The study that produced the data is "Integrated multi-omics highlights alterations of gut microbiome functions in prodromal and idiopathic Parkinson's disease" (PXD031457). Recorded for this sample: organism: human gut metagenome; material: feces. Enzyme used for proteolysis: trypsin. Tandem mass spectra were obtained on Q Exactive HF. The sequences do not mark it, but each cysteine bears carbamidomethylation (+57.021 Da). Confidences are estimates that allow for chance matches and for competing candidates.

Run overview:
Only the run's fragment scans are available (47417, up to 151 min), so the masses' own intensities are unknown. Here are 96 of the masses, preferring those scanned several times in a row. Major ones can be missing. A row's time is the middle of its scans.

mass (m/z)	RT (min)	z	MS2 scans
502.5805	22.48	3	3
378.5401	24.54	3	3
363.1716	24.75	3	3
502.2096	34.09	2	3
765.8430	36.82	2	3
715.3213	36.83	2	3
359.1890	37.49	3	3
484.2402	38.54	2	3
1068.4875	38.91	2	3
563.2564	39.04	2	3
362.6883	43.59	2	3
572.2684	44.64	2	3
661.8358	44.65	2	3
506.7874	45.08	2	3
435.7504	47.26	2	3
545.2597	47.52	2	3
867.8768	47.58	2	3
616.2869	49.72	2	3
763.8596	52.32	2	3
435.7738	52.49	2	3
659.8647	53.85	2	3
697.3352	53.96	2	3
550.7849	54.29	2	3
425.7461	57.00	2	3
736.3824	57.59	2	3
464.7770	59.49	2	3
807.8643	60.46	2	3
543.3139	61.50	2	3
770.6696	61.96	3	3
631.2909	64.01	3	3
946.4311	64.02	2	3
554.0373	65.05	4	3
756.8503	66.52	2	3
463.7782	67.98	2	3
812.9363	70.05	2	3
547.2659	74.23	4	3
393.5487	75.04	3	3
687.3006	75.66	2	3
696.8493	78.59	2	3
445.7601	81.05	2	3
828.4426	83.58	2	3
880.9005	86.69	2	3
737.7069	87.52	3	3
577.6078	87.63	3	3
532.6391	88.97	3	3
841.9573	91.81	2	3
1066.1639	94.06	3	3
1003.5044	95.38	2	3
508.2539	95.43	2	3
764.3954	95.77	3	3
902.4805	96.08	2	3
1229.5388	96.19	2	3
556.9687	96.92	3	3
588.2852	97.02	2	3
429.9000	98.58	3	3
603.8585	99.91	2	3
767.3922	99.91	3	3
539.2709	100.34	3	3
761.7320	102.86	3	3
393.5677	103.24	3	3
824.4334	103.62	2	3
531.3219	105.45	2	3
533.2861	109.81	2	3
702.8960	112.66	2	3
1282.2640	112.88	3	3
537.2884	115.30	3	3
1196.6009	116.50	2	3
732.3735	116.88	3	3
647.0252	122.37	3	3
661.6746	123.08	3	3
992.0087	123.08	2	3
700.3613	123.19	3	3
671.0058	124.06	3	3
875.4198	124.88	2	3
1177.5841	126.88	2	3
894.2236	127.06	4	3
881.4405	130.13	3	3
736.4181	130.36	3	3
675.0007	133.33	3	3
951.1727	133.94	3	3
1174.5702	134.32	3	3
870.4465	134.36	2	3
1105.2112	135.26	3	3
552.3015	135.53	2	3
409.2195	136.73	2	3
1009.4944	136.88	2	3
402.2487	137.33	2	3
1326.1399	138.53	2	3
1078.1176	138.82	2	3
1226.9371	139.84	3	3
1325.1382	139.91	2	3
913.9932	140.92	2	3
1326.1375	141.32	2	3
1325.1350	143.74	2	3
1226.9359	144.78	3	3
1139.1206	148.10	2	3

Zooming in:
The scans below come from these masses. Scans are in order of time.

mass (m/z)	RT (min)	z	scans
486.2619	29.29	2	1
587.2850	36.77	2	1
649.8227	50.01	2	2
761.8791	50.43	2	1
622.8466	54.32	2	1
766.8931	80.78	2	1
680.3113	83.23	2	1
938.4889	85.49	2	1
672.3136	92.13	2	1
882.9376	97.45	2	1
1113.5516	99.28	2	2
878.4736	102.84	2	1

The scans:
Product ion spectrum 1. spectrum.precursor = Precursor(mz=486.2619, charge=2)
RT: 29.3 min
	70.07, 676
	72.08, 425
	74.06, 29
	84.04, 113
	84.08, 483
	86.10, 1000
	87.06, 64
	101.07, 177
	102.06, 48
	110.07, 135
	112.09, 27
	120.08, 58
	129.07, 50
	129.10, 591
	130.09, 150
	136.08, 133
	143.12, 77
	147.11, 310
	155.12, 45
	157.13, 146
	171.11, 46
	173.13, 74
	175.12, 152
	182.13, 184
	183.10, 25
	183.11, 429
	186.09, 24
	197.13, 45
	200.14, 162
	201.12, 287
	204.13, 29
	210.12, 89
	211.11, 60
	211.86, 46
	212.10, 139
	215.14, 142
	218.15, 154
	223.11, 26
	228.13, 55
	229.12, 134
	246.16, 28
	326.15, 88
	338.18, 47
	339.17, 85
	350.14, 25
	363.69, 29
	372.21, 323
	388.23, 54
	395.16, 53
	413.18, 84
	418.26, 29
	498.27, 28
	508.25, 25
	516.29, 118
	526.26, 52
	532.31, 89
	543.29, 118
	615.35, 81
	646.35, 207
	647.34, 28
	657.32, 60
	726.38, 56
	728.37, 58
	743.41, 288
Likeliest peptide: LDPNNSLAK, very strong, 99%
What each peak is: 147.11 y(1); 218.15 y(2); 418.26 y(4); 532.31 y(5); 646.35 y(6); 743.41 y(7); 372.21 y(7)++; 229.12 b(2); 129.10 y(1)-H2O; 130.09 y(1)-NH3; 200.14 y(2)-H2O; 726.38 y(7)-NH3; 363.69 y(7)-NH3++; 211.11 b(2)-H2O; 201.12 a(2); 212.10 int(PN); 326.15 int(PNN); 413.18 int(PNNS); 526.26 int(PNNSL); 70.07 imm P; 84.08 imm K-NH3; 86.10 imm L/I; 87.06 imm N

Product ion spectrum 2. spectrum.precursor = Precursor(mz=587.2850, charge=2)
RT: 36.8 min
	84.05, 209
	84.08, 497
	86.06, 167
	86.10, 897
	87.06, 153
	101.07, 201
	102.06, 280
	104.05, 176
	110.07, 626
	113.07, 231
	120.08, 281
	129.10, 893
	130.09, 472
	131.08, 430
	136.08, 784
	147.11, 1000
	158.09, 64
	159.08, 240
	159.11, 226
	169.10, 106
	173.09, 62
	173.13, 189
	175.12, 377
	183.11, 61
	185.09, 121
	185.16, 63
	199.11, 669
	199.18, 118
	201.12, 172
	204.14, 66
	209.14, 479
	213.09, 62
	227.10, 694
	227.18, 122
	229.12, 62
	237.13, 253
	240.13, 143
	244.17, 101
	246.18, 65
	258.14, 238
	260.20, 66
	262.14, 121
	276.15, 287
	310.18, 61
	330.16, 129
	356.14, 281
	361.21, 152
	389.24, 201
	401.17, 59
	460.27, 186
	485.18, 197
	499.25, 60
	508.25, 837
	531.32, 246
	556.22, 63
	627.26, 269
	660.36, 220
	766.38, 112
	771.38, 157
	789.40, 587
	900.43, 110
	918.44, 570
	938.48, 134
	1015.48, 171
Likeliest peptide: GTPEEEAALEK, very strong, 99%
What each peak is: 147.11 y(1); 276.15 y(2); 389.24 y(3); 460.27 y(4); 660.36 y(6); 789.40 y(7); 918.44 y(8); 1015.48 y(9); 508.25 y(9)++; 159.08 b(2); 129.10 y(1)-H2O; 130.09 y(1)-NH3; 258.14 y(2)-H2O; 771.38 y(7)-H2O; 900.43 y(8)-H2O; 499.25 y(9)-H2O++; 131.08 a(2); 356.14 int(PEE); 401.17 int(EEAA); 485.18 int(PEEE); 556.22 int(PEEEA); 627.26 int(PEEEAA); 84.05 imm E-H2O; 84.08 imm K-NH3; 86.10 imm L/I; 102.06 imm E

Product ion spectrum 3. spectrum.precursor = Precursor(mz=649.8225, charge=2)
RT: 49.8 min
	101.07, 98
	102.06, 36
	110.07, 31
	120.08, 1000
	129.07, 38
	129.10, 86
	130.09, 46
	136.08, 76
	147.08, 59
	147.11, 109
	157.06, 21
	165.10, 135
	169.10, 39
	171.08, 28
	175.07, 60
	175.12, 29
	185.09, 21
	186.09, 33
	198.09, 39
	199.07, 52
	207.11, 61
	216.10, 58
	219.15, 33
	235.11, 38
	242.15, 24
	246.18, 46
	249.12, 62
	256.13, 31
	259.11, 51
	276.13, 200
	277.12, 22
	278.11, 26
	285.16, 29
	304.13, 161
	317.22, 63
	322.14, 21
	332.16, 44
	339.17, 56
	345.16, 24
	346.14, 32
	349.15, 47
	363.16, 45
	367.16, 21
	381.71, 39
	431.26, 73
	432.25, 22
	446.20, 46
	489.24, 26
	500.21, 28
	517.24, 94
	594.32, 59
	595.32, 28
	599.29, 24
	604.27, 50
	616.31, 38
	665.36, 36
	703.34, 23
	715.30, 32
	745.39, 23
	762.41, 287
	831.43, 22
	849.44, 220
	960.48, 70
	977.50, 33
Likeliest peptide: SSFQSPAYNAVK, very strong, 99%
What each peak is: 147.11 y(1); 246.18 y(2); 317.22 y(3); 431.26 y(4); 594.32 y(5); 665.36 y(6); 762.41 y(7); 381.71 y(7)++; 849.44 y(8); 977.50 y(9); 175.07 b(2); 322.14 b(3); 129.10 y(1)-H2O; 130.09 y(1)-NH3; 745.39 y(7)-NH3; 831.43 y(8)-H2O; 960.48 y(9)-NH3; 157.06 b(2)-H2O; 304.13 b(3)-H2O; 147.08 a(2); 169.10 int(PA); 185.09 int(SP); 198.09 int(QS-H2O); 207.11 int(SF-CO); 216.10 int(QS); 235.11 int(SF); 256.13 int(SPA); 276.13 int(FQ); 278.11 int(YN); 285.16 int(NAV); 332.16 int(PAY); 345.16 int(SFQ-H2O); 349.15 int(AYN); 363.16 int(SFQ); 517.24 int(PAYNA); 616.31 int(PAYNAV); 101.07 imm Q; 120.08 imm F; 136.08 imm Y

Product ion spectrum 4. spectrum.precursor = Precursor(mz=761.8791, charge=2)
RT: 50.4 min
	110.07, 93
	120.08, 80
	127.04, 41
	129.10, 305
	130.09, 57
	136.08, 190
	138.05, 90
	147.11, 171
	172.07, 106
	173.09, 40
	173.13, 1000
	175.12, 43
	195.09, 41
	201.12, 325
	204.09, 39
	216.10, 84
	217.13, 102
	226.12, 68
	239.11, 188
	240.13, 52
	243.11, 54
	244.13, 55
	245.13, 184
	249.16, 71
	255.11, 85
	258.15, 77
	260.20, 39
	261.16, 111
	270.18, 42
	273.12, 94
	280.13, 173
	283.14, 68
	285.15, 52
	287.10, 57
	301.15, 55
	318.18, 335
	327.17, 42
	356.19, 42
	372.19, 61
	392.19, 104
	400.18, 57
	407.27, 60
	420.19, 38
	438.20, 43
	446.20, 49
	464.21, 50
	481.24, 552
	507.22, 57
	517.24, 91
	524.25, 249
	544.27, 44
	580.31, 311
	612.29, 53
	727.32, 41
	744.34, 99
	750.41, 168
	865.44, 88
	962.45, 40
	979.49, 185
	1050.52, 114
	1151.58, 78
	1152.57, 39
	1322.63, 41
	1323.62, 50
Likeliest peptide: SLGNTANDGIVYGNK, very strong, 99%
What each peak is: 147.11 y(1); 261.16 y(2); 318.18 y(3); 481.24 y(4); 580.31 y(5); 750.41 y(7); 865.44 y(8); 979.49 y(9); 1050.52 y(10); 1322.63 y(13); 201.12 b(2); 258.15 b(3); 372.19 b(4); 544.27 b(6); 129.10 y(1)-H2O; 130.09 y(1)-NH3; 244.13 y(2)-NH3; 301.15 y(3)-NH3; 464.21 y(4)-NH3; 962.45 y(9)-NH3; 240.13 b(3)-H2O; 173.13 a(2); 172.07 int(GN); 173.09 int(TA); 216.10 int(NT); 255.11 int(GNT-H2O); 270.18 int(GIV); 273.12 int(GNT); 285.15 int(LGN); 287.10 int(NDG); 400.18 int(NDGI); 136.08 imm Y

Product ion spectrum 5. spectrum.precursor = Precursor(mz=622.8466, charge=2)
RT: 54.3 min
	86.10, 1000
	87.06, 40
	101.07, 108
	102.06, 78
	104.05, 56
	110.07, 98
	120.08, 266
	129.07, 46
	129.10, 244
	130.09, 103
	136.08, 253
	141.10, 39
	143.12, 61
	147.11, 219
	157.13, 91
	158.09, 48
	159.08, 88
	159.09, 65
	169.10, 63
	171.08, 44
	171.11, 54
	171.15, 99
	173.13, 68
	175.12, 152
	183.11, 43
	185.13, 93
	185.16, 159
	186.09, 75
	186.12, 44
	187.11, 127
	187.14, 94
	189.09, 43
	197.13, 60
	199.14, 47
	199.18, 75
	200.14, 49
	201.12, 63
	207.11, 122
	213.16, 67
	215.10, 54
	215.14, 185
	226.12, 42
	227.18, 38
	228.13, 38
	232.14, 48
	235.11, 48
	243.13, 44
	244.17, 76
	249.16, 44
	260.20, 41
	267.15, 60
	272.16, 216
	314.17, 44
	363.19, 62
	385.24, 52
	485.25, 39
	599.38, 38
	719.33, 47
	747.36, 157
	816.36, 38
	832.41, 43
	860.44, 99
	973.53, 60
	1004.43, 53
Likeliest peptide: TGILIGNNVSEK, very strong, 99%
What each peak is: 147.11 y(1); 747.36 y(7); 860.44 y(8); 973.53 y(9); 159.08 b(2); 272.16 b(3); 385.24 b(4); 129.10 y(1)-H2O; 130.09 y(1)-NH3; 244.17 a(3); 86.10 imm L/I; 87.06 imm N; 102.06 imm E

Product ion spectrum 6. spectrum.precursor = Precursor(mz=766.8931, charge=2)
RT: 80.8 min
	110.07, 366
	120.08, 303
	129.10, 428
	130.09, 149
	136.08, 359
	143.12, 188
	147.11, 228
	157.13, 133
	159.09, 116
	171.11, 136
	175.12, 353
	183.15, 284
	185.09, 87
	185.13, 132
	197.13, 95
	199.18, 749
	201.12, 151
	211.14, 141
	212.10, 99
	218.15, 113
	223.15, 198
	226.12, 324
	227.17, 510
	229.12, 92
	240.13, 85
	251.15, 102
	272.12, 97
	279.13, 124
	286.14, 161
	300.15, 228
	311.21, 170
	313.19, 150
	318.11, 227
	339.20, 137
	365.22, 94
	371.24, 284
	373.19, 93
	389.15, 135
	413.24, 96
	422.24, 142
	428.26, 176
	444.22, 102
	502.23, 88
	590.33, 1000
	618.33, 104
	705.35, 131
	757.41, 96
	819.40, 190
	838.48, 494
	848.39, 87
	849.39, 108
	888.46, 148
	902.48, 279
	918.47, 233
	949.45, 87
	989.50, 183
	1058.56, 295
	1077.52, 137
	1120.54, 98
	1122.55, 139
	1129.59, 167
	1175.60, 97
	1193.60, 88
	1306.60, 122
Likeliest peptide: ILADMAVNDPAGFAK, very strong, 99%
What each peak is: 147.11 y(1); 218.15 y(2); 365.22 y(3); 422.24 y(4); 590.33 y(6); 705.35 y(7); 819.40 y(8); 918.47 y(9); 989.50 y(10); 1120.54 y(11); 1306.60 y(13); 227.17 b(2); 413.24 b(4); 129.10 y(1)-H2O; 130.09 y(1)-NH3; 201.12 y(2)-NH3; 199.18 a(2); 226.12 int(PAG); 300.15 int(LAD); 318.11 int(ADM); 373.19 int(PAGF); 389.15 int(ADMA); 444.22 int(PAGFA); 120.08 imm F

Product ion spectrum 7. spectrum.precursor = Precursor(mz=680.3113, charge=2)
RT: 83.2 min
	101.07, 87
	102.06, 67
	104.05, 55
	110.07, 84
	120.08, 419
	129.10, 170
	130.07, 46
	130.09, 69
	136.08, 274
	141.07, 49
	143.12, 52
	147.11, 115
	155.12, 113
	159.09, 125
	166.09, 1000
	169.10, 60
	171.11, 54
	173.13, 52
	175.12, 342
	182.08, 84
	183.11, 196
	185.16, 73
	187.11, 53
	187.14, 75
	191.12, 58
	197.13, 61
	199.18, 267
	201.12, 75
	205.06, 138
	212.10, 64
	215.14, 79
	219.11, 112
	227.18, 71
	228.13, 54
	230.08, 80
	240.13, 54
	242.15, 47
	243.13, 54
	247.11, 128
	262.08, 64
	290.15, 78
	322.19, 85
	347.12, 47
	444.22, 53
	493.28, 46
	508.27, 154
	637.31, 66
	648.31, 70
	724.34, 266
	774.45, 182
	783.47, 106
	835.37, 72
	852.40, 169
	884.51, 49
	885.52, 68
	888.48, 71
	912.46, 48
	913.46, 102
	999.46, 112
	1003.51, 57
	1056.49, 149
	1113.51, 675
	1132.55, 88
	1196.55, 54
Likeliest peptide: VM(+15.99)GGFQSEWFR, very strong, 99%
What each peak is: 175.12 y(1); 322.19 y(2); 508.27 y(3); 637.31 y(4); 724.34 y(5); 852.40 y(6); 999.46 y(7); 1056.49 y(8); 1113.51 y(9); 247.11 b(2); 835.37 y(6)-NH3; 1196.55 y(10)-CH4SO; 183.11 b(2)-CH4SO; 240.13 b(3)-CH4SO; 444.22 b(5)-CH4SO; 219.11 a(2); 648.31 p-CH4SO++; 262.08 int(M(+15.99)GG); 101.07 imm Q; 102.06 imm E; 104.05 imm M; 120.08 imm F; 159.09 imm W

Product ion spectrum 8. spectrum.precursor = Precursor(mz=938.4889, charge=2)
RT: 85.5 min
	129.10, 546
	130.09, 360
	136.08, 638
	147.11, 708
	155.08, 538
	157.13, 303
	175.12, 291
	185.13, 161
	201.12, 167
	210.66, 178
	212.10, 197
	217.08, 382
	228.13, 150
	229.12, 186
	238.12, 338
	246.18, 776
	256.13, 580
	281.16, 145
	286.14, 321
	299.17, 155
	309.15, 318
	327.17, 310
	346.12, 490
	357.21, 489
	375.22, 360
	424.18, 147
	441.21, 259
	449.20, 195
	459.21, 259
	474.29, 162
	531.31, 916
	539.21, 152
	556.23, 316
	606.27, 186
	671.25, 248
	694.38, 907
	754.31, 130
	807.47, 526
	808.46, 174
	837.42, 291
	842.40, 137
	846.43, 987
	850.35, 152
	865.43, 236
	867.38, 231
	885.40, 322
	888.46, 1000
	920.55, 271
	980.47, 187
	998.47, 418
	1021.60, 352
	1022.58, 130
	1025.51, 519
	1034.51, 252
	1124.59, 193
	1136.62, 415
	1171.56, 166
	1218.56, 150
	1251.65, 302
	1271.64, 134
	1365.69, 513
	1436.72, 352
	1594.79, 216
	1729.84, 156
Likeliest peptide: IAPGTANDDTLLYGVEVK, very strong, 99%
What each peak is: 147.11 y(1); 246.18 y(2); 375.22 y(3); 474.29 y(4); 531.31 y(5); 694.38 y(6); 807.47 y(7); 920.55 y(8); 1021.60 y(9); 1136.62 y(10); 1251.65 y(11); 1365.69 y(12); 1436.72 y(13); 1594.79 y(15); 846.43 y(16)++; 185.13 b(2); 1729.84 b(17); 129.10 y(1)-H2O; 130.09 y(1)-NH3; 357.21 y(3)-H2O; 837.42 y(16)-H2O++; 157.13 a(2); 155.08 int(PG); 201.12 int(VE-CO); 217.08 int(DT); 229.12 int(VE); 238.12 int(PGT-H2O); 256.13 int(PGT); 286.14 int(GVE); 327.17 int(APGT); 441.21 int(PGTAN); 449.20 int(YGVE); 556.23 int(PGTAND); 136.08 imm Y

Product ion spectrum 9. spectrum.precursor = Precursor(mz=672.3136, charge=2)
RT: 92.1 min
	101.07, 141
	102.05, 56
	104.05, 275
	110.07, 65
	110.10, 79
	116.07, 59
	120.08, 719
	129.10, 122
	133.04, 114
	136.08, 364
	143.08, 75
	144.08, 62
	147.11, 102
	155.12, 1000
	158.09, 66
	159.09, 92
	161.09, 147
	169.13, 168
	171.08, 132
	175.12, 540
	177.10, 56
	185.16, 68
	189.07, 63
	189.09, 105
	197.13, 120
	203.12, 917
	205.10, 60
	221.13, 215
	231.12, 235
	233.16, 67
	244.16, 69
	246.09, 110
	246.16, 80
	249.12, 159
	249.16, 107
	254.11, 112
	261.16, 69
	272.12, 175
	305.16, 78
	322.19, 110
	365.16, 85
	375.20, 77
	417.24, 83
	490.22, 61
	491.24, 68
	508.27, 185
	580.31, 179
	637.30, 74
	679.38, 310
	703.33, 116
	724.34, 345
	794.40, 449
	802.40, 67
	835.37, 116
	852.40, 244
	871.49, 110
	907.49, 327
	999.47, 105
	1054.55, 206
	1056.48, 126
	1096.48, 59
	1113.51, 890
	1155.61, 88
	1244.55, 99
Relative to scan 7, the neutral mass is about 16.00 Da lighter. Shared peaks include scan 7's y(2), y(3), y(4), y(5), y(6), y(7), y(8) and y(9). Moved by the same mass: that scan's b(2) to 231.12.
Likeliest peptide: VMGGFQSEWFR, very strong, 99%
What each peak is: 175.12 y(1); 322.19 y(2); 508.27 y(3); 637.30 y(4); 724.34 y(5); 852.40 y(6); 999.47 y(7); 1056.48 y(8); 1113.51 y(9); 1244.55 y(10); 231.12 b(2); 158.09 y(1)-NH3; 305.16 y(2)-NH3; 491.24 y(3)-NH3; 835.37 y(6)-NH3; 1096.48 y(9)-NH3; 203.12 a(2); 177.10 int(GF-CO); 189.07 int(MG); 205.10 int(GF); 246.09 int(MGG); 101.07 imm Q; 102.05 imm E; 104.05 imm M; 120.08 imm F; 159.09 imm W

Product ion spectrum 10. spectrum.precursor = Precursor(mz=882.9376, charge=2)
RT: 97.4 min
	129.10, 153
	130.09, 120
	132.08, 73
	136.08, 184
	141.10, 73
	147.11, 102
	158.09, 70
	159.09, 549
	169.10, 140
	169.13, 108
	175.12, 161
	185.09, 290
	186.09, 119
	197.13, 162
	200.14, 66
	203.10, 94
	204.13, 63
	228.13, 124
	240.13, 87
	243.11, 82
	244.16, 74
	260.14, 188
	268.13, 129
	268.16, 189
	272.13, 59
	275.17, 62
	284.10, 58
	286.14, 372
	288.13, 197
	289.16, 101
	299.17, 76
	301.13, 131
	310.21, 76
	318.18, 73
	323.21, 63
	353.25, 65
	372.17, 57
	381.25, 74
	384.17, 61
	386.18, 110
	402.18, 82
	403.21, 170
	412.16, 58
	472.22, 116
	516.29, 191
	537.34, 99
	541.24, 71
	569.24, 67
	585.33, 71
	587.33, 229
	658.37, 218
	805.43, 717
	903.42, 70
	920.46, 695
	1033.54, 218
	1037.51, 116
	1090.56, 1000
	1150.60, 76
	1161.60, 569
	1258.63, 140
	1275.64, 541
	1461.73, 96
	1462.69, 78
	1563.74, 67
Likeliest peptide: TTTWNAGIDFAALNNR, very strong, 99%
What each peak is: 175.12 y(1); 289.16 y(2); 403.21 y(3); 516.29 y(4); 587.33 y(5); 658.37 y(6); 805.43 y(7); 920.46 y(8); 1033.54 y(9); 1090.56 y(10); 1161.60 y(11); 1275.64 y(12); 1461.73 y(13); 203.10 b(2); 158.09 y(1)-NH3; 272.13 y(2)-NH3; 386.18 y(3)-NH3; 903.42 y(8)-NH3; 1258.63 y(12)-NH3; 185.09 b(2)-H2O; 286.14 b(3)-H2O; 472.22 b(4)-H2O; 186.09 int(NA); 200.14 int(LN-CO); 228.13 int(LN); 243.11 int(NAG); 260.14 int(TW-CO); 288.13 int(TW); 299.17 int(ALN); 301.13 int(WN); 372.17 int(WNA); 384.17 int(TWN-H2O); 402.18 int(TWN); 159.09 imm W

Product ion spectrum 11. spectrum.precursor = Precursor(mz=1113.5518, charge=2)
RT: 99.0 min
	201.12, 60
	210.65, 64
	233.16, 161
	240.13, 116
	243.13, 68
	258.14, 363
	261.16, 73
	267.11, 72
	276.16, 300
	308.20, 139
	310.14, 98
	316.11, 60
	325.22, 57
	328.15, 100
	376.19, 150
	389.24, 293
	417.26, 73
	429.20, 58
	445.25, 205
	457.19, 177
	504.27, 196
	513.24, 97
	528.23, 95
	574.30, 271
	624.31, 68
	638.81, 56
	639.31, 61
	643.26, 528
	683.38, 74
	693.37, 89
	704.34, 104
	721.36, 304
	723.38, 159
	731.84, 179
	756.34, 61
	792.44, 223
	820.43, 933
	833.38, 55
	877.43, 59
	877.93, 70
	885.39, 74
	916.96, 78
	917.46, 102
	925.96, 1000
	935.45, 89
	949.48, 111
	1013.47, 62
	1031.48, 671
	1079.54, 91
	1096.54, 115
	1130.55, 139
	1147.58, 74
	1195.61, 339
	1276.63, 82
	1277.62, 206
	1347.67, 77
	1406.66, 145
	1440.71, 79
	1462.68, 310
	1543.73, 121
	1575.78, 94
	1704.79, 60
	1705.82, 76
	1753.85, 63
Likeliest peptide: FLDPPLHEFVPTEEADIEK, very strong, 99%
What each peak is: 276.16 y(2); 389.24 y(3); 504.27 y(4); 704.34 y(6); 833.38 y(7); 1031.48 y(9); 1130.55 y(10); 1277.62 y(11); 639.31 y(11)++; 1406.66 y(12); 1543.73 y(13); 1753.85 y(15); 877.43 y(15)++; 925.96 y(16)++; 261.16 b(2); 376.19 b(3); 683.38 b(6); 820.43 b(7); 949.48 b(8); 1096.54 b(9); 1195.61 b(10); 258.14 y(2)-H2O; 1013.47 y(9)-H2O; 916.96 y(16)-H2O++; 917.46 y(16)-NH3++; 233.16 a(2); 792.44 a(7); 243.13 int(IE); 267.11 int(HE); 308.20 int(PPL); 310.14 int(DPP); 316.11 int(EAD); 328.15 int(PTE); 429.20 int(EADI); 445.25 int(PPLH); 457.19 int(PTEE); 513.24 int(HEFV); 528.23 int(PTEEA); 574.30 int(PPLHE); 624.31 int(PLHEF); 643.26 int(PTEEAD); 721.36 int(PPLHEF); 723.38 int(PLHEFV); 877.93 y(15)++ iso1

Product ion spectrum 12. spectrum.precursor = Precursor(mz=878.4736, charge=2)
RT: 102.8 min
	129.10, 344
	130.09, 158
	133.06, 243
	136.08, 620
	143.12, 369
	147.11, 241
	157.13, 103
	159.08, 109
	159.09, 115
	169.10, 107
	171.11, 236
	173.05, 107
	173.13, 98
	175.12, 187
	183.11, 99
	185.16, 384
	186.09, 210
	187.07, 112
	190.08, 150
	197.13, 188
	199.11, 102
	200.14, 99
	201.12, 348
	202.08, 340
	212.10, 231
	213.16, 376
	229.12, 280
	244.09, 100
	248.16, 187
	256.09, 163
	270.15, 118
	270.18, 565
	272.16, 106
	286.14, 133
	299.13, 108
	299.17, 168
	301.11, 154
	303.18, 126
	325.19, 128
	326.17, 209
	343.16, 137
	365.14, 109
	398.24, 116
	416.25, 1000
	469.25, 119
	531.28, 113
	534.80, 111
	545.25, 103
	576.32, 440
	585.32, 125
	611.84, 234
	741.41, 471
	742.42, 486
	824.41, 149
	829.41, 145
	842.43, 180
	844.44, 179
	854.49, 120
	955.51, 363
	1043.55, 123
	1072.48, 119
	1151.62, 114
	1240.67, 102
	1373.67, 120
Likeliest peptide: VLGIGDASGMLPIDPATK at M+1, strong, 90%
What each peak is: 147.11 y(1); 248.16 y(2); 416.25 y(4); 531.28 y(5); 741.41 y(7); 213.16 b(2); 270.18 b(3); 129.10 y(1)-H2O; 130.09 y(1)-NH3; 398.24 y(4)-H2O; 185.16 a(2); 244.09 int(GDA); 270.15 int(PAT); 286.14 int(IGD); 326.17 int(PID); 343.16 int(GIGD); 742.42 y(7) iso1

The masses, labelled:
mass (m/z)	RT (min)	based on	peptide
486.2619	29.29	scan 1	LDPNNSLAK
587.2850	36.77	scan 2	GTPEEEAALEK
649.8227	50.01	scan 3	SSFQSPAYNAVK
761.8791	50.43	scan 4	SLGNTANDGIVYGNK
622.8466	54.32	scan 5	TGILIGNNVSEK
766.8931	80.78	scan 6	ILADMAVNDPAGFAK
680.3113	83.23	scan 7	VM(+15.99)GGFQSEWFR
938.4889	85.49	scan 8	IAPGTANDDTLLYGVEVK
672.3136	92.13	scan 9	VMGGFQSEWFR
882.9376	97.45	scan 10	TTTWNAGIDFAALNNR
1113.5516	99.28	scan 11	FLDPPLHEFVPTEEADIEK
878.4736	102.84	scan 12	VLGIGDASGMLPIDPATK at M+1